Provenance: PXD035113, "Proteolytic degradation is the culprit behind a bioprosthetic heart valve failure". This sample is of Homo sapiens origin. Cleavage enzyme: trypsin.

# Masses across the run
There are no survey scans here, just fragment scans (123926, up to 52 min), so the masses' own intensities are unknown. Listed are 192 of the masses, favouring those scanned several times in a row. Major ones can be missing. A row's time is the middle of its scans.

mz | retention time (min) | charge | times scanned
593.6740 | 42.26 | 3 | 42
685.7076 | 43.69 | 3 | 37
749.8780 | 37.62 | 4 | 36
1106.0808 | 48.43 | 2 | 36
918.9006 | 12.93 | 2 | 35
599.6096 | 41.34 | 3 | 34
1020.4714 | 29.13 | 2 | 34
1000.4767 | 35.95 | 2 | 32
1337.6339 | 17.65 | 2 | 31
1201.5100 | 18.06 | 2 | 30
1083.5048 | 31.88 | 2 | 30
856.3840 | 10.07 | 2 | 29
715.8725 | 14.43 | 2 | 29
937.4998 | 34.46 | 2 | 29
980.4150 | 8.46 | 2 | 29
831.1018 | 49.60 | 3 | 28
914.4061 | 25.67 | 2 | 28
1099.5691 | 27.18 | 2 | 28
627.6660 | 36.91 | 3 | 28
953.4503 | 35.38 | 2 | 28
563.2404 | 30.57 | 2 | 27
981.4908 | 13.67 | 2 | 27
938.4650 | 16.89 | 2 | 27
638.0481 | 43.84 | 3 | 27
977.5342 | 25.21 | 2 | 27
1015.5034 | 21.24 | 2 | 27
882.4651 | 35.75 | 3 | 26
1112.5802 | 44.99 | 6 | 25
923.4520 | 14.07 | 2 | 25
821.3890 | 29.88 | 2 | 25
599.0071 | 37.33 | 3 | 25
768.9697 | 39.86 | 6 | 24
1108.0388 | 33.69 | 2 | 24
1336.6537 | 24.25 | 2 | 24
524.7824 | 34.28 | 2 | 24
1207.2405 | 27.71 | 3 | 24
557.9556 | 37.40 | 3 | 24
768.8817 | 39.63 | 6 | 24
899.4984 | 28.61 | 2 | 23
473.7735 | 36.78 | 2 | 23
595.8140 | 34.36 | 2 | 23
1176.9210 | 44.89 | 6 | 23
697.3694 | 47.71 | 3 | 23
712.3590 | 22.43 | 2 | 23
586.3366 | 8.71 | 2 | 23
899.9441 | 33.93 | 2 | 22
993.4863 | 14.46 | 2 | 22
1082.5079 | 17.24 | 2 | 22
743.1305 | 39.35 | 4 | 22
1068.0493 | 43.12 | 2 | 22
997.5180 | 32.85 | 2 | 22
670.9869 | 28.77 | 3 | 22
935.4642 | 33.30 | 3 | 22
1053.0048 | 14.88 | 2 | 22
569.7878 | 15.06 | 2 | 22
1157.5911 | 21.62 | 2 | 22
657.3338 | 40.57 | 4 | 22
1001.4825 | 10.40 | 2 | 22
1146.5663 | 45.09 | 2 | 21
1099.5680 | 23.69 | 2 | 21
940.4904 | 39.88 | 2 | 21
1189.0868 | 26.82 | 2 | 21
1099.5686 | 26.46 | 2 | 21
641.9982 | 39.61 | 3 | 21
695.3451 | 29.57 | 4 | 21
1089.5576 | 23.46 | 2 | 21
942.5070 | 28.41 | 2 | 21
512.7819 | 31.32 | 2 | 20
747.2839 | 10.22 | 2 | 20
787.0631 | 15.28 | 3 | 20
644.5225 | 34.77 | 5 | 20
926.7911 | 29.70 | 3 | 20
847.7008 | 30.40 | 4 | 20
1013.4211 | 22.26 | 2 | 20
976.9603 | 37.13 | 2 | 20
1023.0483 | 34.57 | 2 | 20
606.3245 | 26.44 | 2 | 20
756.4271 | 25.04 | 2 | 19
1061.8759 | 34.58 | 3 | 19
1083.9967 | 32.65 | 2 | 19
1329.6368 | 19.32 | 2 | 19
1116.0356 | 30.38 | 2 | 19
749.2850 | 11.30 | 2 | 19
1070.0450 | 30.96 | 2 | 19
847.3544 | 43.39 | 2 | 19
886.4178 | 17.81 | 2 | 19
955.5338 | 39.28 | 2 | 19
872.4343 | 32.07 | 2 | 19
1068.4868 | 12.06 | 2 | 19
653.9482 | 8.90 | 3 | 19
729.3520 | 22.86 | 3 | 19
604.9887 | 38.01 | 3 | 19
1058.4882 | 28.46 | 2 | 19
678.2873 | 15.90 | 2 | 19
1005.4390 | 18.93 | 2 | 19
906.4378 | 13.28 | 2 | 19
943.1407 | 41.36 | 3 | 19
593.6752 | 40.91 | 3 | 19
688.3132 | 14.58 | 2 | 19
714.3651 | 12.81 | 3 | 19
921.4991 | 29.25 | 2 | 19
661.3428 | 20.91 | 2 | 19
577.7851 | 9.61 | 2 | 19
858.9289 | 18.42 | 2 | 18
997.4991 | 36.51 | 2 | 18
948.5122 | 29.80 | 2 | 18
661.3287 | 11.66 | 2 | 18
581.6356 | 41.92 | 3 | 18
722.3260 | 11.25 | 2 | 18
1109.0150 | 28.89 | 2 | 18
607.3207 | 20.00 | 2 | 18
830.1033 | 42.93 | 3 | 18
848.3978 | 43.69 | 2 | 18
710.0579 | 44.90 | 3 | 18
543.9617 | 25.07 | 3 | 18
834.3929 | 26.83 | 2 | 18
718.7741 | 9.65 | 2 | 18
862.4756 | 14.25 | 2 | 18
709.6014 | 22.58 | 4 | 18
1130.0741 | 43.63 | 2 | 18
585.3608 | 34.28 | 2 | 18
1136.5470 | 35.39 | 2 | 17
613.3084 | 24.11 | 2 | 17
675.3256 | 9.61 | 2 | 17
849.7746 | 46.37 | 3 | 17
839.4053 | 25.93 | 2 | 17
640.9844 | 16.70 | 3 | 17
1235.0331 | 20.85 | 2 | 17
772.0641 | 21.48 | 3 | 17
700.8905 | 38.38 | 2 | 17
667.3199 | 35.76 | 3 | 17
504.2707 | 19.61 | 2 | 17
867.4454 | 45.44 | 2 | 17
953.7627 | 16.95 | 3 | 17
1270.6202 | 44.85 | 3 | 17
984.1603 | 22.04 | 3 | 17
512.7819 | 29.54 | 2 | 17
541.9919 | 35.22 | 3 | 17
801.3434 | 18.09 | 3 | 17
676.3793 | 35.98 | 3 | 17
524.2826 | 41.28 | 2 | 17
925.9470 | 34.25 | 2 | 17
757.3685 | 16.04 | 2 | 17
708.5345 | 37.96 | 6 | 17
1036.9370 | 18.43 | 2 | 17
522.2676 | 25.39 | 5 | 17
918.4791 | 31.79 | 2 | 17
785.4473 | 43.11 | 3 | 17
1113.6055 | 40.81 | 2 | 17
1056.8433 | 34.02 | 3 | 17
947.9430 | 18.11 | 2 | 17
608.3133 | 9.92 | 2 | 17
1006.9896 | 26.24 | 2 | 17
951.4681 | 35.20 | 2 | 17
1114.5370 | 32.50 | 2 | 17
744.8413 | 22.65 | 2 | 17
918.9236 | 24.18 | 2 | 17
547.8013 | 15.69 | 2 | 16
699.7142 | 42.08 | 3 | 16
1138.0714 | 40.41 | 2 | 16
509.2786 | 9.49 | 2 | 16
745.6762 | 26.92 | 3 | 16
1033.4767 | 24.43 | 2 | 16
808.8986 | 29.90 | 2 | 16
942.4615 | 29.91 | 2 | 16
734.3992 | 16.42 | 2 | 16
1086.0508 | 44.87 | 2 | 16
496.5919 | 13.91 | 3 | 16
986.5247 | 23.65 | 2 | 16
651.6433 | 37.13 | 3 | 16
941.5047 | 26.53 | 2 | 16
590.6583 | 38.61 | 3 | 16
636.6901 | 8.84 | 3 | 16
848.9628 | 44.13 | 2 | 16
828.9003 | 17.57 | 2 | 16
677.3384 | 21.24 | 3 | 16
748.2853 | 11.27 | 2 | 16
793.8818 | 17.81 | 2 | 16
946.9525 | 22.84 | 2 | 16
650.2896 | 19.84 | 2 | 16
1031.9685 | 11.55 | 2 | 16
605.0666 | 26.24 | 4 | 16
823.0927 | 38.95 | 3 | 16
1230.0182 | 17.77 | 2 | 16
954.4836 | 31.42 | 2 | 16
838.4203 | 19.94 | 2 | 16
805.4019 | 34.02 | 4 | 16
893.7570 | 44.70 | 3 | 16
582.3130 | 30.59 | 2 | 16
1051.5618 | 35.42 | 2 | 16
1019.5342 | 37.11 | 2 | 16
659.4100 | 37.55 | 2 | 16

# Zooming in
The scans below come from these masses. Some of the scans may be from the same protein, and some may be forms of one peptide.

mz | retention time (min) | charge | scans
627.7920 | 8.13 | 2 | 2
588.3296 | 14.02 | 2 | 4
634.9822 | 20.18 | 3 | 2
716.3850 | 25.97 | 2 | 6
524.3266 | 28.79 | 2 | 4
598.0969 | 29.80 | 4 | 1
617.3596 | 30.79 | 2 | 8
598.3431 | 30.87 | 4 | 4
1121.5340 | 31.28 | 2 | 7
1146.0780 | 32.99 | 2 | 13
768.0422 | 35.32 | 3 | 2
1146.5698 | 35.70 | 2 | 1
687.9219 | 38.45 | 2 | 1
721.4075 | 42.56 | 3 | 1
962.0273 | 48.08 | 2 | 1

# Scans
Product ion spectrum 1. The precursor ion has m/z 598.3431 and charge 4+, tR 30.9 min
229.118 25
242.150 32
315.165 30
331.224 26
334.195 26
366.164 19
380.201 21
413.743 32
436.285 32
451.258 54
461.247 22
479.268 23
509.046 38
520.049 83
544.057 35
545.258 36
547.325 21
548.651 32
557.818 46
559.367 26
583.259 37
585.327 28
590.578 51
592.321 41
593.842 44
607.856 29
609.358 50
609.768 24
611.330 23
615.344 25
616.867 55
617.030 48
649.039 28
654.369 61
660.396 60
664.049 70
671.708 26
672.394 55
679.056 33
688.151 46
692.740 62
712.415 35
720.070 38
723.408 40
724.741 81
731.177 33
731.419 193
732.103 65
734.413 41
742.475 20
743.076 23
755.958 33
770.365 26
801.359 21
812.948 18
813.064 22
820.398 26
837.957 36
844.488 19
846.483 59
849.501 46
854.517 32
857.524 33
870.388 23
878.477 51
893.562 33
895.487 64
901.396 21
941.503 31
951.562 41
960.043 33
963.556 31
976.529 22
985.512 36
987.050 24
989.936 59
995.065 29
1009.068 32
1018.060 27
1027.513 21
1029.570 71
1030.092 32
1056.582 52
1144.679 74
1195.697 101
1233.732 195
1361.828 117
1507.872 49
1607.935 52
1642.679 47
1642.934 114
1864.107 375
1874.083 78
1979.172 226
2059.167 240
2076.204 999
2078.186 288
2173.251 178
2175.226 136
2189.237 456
Rank 1: no confident match

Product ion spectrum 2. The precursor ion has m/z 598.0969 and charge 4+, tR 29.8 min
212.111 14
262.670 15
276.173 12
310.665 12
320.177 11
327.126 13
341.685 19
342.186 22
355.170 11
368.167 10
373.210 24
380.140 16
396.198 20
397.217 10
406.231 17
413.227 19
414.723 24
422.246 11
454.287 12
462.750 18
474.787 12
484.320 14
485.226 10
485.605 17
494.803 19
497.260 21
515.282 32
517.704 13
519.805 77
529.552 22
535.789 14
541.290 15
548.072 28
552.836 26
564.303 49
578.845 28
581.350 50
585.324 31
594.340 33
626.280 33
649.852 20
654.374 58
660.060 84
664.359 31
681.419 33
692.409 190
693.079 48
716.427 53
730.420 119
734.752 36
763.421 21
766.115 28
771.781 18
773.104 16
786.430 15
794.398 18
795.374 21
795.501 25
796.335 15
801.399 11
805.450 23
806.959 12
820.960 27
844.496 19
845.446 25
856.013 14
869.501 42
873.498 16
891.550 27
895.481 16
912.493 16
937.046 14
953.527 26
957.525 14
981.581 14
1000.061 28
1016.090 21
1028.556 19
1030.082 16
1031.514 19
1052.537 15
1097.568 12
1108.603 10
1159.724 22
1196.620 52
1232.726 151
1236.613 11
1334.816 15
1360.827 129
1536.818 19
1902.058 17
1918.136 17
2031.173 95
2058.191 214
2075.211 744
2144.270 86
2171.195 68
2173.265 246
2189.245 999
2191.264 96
Rank 1: SLNPNRVTFKANRPFLVFIR
Match confidence: probable
Assignments: y7+ 891.550, y9++ 581.350, y10+ 1232.726, y11+ 1360.827, y11+++ 454.287, y16+++ 660.060, y17+ 2075.211, y17+++ 692.409, y18+ 2189.245, y18+++ 730.420, y18++++ 548.072, b6++ 341.685, b9++ 515.282, y17-NH3+ 2058.191, y18-H2O+ 2171.195, b6-H2O+ 664.359, b7-H2O+ 763.421, int FK 276.173

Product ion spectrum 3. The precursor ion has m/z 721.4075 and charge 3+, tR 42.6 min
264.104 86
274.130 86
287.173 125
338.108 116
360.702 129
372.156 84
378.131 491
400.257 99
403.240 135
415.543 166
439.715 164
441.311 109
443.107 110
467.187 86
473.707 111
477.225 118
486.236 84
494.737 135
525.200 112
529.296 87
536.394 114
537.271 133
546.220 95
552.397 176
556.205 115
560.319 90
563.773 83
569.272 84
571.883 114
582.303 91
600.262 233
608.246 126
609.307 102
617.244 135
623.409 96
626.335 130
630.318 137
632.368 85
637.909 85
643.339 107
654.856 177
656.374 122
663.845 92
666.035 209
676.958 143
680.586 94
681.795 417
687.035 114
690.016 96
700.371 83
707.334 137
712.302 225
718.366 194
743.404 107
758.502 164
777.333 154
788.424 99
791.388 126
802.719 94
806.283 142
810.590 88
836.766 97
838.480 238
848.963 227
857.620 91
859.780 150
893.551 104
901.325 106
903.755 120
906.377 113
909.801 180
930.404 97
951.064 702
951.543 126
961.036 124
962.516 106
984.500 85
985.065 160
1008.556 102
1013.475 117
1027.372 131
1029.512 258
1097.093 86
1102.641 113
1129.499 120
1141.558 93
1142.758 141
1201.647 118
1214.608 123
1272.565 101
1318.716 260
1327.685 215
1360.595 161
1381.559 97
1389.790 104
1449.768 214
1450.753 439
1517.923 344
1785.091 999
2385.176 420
Rank 1: FDDPGLMLMGFKPLVLLKK
Match confidence: probable
Assignments: y7+ 810.590, y10+ 1142.758, y10++ 571.883, y13+ 1517.923, y16+ 1785.091, b3+ 378.131, b18++ 1008.556

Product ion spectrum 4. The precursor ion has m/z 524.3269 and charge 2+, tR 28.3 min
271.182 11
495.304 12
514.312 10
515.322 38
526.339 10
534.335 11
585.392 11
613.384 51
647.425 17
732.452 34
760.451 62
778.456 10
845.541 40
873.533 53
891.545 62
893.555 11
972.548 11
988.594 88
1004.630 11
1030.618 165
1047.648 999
Rank 1: RPFLVFIR
Match confidence: secure
Assignments: y4+ 534.335, y5+ 647.425, y7+ 891.545, b4+ 514.312, b5+ 613.384, b6+ 760.451, b7+ 873.533, a6+ 732.452, a7+ 845.541, parent-H2O++ 515.322, parent+ 1047.648

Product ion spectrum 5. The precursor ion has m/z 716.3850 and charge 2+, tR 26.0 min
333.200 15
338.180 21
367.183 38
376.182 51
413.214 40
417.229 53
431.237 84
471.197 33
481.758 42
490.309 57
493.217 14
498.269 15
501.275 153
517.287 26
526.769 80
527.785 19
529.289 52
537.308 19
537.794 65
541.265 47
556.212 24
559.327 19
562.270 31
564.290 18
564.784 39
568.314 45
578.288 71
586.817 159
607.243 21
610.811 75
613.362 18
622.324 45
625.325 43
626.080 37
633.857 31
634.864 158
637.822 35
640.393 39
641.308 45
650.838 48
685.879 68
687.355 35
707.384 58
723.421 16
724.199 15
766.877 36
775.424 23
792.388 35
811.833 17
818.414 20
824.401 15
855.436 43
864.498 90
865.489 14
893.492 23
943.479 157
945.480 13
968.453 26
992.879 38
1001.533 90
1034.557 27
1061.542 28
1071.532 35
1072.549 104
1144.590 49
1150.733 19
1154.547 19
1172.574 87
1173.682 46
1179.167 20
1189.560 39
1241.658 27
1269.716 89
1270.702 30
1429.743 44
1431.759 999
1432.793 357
Rank 1: YPVAHFIDQTLK
Match confidence: secure
Assignments: y7+ 864.498, y8+ 1001.533, y8++ 501.275, y11++ 634.864, b4+ 431.237, b8+ 943.479, b9+ 1071.532, b10+ 1172.574, y9-H2O++ 527.785, b4-H2O+ 413.214, b10-H2O+ 1154.547, b10-NH3++ 578.288, a10+ 1144.590, parent-H2O++ 707.384

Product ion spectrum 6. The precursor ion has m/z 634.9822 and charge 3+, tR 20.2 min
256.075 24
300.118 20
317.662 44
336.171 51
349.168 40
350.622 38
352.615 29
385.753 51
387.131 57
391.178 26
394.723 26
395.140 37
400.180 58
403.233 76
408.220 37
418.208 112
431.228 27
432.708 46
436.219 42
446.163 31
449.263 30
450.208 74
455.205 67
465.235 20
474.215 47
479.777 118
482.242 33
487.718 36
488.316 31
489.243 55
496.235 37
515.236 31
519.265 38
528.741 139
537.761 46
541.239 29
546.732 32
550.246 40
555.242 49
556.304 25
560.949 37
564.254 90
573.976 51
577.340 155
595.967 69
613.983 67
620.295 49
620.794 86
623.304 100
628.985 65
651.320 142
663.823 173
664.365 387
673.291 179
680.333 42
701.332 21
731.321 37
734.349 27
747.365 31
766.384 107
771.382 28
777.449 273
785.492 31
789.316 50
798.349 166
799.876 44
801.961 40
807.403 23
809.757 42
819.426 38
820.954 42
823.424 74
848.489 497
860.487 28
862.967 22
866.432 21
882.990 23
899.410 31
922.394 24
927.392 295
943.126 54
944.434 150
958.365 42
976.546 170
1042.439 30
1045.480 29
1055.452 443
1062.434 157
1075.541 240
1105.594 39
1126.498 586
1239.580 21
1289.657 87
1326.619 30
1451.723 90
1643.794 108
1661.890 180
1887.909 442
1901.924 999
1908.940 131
Rank 1: HRLEDM(ox)EQALSPSVFK
Match confidence: probable
Assignments: y5+ 577.340, y6+ 664.365, y7+ 777.449, y8+ 848.489, y9+ 976.546, y10+ 1105.594, b5+ 651.320, b6+ 798.349, b7+ 927.392, b8+ 1055.452, b9+ 1126.498, b10+ 1239.580, b10++ 620.295, b11+ 1326.619, y9-H2O++ 479.777, b4-NH3+ 519.265, b7-H2O++ 455.205, b9-NH3++ 555.242, a7+ 899.410, parent-H2O+++ 628.985, int PSVF 431.228

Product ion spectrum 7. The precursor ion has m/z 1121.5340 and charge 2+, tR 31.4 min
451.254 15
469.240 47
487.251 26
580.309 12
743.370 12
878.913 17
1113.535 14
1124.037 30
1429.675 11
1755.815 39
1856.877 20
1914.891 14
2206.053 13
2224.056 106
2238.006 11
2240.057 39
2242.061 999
Rank 1: GGTLGTPQTGSENDALYEYLR
Match confidence: probable
Assignments: y4+ 580.309, y5+ 743.370, y12+ 1429.675, y15+ 1755.815, y16+ 1856.877, b6+ 487.251, b6-H2O+ 469.240, parent+ 2242.061

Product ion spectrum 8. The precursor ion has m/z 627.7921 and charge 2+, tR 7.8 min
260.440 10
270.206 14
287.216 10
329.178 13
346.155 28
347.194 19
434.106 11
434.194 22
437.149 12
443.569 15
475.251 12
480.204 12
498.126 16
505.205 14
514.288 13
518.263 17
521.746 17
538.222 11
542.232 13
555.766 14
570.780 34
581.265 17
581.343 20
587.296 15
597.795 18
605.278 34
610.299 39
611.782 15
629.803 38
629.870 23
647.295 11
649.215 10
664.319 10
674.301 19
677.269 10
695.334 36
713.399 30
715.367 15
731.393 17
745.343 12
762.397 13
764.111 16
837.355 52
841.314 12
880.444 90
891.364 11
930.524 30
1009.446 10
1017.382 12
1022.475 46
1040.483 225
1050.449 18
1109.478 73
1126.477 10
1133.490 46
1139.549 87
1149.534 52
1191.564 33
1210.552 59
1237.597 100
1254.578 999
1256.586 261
Rank 1: DVC(cam)KNYQEAK
Match confidence: secure
Assignments: y3+ 347.194, y4+ 475.251, y7+ 880.444, y8+ 1040.483, y9+ 1139.549, y3-H2O+ 329.178, y8-H2O+ 1022.475, b7-NH3+ 891.364, parent+ 1254.578

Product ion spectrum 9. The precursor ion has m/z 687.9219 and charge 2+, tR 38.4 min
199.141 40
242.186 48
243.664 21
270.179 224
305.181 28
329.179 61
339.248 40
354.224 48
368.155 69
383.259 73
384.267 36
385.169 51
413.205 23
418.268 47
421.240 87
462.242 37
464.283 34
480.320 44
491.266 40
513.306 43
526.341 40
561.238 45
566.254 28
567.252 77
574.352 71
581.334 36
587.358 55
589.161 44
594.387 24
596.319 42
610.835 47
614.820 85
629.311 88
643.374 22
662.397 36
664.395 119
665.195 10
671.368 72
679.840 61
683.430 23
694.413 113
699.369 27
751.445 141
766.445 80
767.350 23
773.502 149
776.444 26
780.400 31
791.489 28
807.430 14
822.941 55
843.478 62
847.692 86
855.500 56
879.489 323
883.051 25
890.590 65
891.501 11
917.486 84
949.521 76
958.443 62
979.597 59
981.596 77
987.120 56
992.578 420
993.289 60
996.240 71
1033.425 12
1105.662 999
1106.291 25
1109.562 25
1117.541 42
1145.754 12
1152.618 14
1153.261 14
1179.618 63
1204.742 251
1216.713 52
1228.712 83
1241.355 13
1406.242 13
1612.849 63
Rank 1: (cam)-LVLLNAIYLSAK
Match confidence: favoured
Assignments: y3+ 305.181, y4+ 418.268, y5+ 581.334, y6+ 694.413, y8+ 879.489, y9+ 992.578, y10+ 1105.662, y11+ 1204.742, b2+ 270.179, b3+ 383.259, b11+ 1228.712, b6-NH3+ 664.395, a2+ 242.186

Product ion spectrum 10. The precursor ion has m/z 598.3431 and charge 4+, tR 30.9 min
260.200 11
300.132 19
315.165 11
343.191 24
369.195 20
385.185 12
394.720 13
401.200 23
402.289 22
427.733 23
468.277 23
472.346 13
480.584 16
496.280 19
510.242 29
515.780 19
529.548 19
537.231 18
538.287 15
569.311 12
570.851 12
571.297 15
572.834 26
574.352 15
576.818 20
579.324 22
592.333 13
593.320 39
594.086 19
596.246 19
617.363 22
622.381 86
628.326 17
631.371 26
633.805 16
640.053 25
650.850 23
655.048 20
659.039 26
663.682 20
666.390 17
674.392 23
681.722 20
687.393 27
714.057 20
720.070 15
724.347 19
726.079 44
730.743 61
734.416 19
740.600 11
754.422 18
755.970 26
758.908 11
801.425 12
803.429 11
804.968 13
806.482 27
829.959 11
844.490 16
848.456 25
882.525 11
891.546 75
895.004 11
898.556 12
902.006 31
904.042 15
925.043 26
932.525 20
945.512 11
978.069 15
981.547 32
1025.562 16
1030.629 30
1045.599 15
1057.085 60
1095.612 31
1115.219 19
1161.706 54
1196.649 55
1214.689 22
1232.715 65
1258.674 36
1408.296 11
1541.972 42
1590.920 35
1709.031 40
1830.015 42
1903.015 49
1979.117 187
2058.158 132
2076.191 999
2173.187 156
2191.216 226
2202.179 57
Rank 1: SLNPN(deam)RVTFKANRPFLVFIR
Match confidence: uncertain
Assignments: y7+ 891.546, y9+ 1161.706, y10+ 1232.715, y13++ 804.968, y16+ 1979.117, y17+ 2076.191, y18++ 1095.612, y18+++ 730.743, b3+ 315.165, y8-NH3+ 1030.629, y9-NH3++ 572.834, y13-H2O+ 1590.920, y16-NH3++ 981.547, y17-H2O+ 2058.158, y18-NH3+ 2173.187, b10-NH3++ 571.297, parent-NH3++++ 594.086

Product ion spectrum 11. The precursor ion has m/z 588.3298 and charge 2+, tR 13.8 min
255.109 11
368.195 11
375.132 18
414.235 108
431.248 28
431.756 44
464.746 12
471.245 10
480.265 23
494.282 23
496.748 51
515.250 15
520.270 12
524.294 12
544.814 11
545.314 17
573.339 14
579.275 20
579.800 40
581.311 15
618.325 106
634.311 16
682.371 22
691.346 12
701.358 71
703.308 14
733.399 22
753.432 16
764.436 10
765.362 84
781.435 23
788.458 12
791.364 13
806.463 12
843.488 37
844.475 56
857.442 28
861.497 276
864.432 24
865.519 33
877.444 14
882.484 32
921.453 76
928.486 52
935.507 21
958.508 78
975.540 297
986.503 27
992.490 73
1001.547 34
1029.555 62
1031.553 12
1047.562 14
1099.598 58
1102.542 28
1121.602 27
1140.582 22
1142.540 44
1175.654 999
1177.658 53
Rank 1: SLNPNRVTFK
Match confidence: secure
Assignments: y6+ 764.436, y7+ 861.497, y7++ 431.248, y8+ 975.540, y9++ 544.814, b6+ 682.371, b7+ 781.435, b8+ 882.484, b9+ 1029.555, y7-H2O+ 843.488, y7-NH3+ 844.475, y8-NH3+ 958.508, parent+ 1175.654

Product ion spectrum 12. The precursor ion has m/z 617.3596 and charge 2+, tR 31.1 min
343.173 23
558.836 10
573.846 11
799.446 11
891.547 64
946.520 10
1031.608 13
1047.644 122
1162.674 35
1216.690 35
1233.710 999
Against scan 4, the neutral mass is about 186.07 Da heavier. Recurring here: scan 4's y7+. Shifted by that mass: that scan's b5+ to 799.446 (b7+ here), b6+ to 946.520 (b8+ here).
Rank 1: AN(deam)RPFLVFIR
Match confidence: secure
Assignments: y7+ 891.547, y8+ 1047.644, y9+ 1162.674, b3+ 343.173, b7+ 799.446, b8+ 946.520, parent+ 1233.710

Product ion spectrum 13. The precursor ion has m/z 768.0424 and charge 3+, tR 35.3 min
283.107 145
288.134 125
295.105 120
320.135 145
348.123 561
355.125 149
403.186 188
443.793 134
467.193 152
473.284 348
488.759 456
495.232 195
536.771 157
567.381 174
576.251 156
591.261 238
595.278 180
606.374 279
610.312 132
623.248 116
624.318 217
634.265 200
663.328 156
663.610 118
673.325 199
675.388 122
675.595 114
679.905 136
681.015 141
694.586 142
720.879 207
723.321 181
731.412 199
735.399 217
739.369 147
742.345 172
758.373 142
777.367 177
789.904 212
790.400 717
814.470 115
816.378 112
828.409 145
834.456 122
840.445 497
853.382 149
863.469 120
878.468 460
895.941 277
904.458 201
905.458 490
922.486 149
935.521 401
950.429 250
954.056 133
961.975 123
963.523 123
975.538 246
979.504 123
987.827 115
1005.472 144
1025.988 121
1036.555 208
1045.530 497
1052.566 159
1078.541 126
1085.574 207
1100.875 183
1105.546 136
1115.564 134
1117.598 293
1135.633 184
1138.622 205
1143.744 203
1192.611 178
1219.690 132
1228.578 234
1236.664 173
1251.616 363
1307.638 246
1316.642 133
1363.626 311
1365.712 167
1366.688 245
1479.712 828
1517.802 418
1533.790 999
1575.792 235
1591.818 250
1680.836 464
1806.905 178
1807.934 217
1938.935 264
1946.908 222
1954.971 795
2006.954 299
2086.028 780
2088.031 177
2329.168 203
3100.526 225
Rank 1: unassigned

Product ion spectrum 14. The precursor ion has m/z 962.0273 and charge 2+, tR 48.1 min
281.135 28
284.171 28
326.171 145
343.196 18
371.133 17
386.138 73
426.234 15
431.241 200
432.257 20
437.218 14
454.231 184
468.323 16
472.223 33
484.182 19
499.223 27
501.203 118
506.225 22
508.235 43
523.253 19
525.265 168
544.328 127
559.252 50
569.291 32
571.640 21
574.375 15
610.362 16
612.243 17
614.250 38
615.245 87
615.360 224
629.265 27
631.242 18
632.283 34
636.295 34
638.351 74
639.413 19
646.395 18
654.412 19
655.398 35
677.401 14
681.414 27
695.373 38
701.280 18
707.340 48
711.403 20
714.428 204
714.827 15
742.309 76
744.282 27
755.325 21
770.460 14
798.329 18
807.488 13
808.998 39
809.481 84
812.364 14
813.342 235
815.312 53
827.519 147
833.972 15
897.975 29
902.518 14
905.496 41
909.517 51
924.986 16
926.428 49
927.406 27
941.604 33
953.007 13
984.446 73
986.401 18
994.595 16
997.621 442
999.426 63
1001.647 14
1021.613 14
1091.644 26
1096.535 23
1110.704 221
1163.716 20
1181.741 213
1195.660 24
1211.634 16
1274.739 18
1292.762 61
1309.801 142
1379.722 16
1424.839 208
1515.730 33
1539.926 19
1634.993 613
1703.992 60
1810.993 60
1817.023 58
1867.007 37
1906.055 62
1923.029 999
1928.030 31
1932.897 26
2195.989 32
Rank 1: (cam)-AC(cam)PLDQAIGLLVAIFHK
Match confidence: probable
Assignments: y2+ 284.171, y3+ 431.241, y4+ 544.328, y5+ 615.360, y6+ 714.428, y7+ 827.519, y9+ 997.621, y10+ 1110.704, y11+ 1181.741, y12+ 1309.801, y12++ 655.398, y13+ 1424.839, y15+ 1634.993, b5+ 614.250, b6+ 742.309, b7+ 813.342, b8+ 926.428, b10+ 1096.535, b13+ 1379.722, y12-NH3+ 1292.762, y15-NH3++ 809.481, parent-H2O++ 953.007, int PLD 326.171, int PLDQ 454.231, int PLDQA 525.265, int PLDQAI 638.351

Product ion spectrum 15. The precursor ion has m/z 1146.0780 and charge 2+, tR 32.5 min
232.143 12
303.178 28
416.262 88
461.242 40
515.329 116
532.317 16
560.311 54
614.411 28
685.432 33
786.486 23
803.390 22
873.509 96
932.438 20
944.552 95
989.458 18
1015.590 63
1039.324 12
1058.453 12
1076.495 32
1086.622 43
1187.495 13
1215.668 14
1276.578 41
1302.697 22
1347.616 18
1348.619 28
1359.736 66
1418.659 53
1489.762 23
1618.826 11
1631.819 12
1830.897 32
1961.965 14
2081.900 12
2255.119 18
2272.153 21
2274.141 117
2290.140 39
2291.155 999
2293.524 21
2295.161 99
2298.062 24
Rank 1: AFLEVNEEGSEAAASTAVVIAGR
Match confidence: secure
Assignments: y2+ 232.143, y3+ 303.178, y4+ 416.262, y5+ 515.329, y7+ 685.432, y8+ 786.486, y9+ 873.509, y10+ 944.552, y11+ 1015.590, y12+ 1086.622, y13+ 1215.668, y14+ 1302.697, y15+ 1359.736, y19+ 1830.897, b4+ 461.242, b5+ 560.311, b7+ 803.390, b8+ 932.438, b9+ 989.458, b10+ 1076.495, b12+ 1276.578, b13+ 1347.616, b14+ 1418.659, a5+ 532.317, parent+ 2291.155, b13+ 13C 1348.619

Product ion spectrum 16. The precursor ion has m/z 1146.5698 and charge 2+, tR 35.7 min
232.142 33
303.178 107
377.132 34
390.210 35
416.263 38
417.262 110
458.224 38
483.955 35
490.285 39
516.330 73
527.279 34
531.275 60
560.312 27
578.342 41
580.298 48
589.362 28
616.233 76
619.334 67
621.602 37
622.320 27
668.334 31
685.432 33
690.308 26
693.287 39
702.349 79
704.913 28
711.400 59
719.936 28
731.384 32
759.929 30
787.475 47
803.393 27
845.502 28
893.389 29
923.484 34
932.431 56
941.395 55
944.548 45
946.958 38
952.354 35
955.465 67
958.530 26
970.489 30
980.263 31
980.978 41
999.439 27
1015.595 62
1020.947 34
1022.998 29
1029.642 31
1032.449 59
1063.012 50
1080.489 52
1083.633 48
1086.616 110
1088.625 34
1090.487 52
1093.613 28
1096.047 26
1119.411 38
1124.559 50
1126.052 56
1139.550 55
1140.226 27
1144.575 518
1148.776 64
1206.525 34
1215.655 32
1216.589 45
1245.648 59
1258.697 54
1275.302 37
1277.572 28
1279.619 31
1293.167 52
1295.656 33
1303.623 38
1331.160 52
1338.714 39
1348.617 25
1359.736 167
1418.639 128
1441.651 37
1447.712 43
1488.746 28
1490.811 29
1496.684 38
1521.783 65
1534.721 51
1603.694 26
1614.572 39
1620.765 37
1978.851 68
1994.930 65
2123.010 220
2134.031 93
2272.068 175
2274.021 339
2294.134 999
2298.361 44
Compared with scan 15, the neutral mass is about 0.98 Da heavier. Recurring here: that scan's y3+, y4+, y7+, y10+, y11+, y12+, y13+ and y15+. Shifted by that mass: that scan's b12+ to 1277.572, b13+ to 1348.617.
Rank 1: AFLEVN(deam)EEGSEAAASTAVVIAGR
Match confidence: favoured
Assignments: y2+ 232.142, y3+ 303.178, y4+ 416.263, y7+ 685.432, y10+ 944.548, y11+ 1015.595, y12+ 1086.616, y13+ 1215.655, y15+ 1359.736, y16+ 1488.746, y20++ 980.978, b5+ 560.312, b11+ 1206.525, b12+ 1277.572, b13+ 1348.617

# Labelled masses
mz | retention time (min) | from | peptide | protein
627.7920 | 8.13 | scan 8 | DVC(cam)KNYQEAK | ALB of Bos taurus, a contaminant
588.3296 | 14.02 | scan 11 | SLNPNRVTFK | SERPINC1
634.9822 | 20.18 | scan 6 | HRLEDM(ox)EQALSPSVFK | SERPING1
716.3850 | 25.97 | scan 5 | YPVAHFIDQTLK | SERPING1
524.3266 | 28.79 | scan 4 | RPFLVFIR | SERPINC1
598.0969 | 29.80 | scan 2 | SLNPNRVTFKANRPFLVFIR | SERPINC1
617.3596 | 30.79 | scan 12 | AN(deam)RPFLVFIR | SERPINC1
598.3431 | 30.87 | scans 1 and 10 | SLNPN(deam)RVTFKANRPFLVFIR (only a guess) | SERPINC1, if the peptide is right
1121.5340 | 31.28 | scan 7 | GGTLGTPQTGSENDALYEYLR | CLEC3B
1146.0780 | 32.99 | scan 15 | AFLEVNEEGSEAAASTAVVIAGR | SERPINC1
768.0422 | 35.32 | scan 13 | unlabelled | -
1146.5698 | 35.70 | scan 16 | AFLEVN(deam)EEGSEAAASTAVVIAGR (uncertain) | SERPINC1, if the peptide is right
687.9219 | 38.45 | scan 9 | (cam)-LVLLNAIYLSAK (uncertain) | SERPING1, if the peptide is right
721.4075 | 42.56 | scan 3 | FDDPGLMLMGFKPLVLLKK | XRCC6
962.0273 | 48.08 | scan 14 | (cam)-AC(cam)PLDQAIGLLVAIFHK | S100A6

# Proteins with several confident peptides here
- Scans 2, 4, 11, 12 and 15: 5 peptides of Antithrombin-III (SERPINC1, P01008). These scans cover residues 403-445 of its 464 residues. Scans 10 and 16 may belong here too.
- Scans 5 and 6: 2 peptides of Plasma protease C1 inhibitor (SERPING1, P05155). These scans cover residues 330-341 and 365-380 of its 500 residues. Scan 9 may belong here too.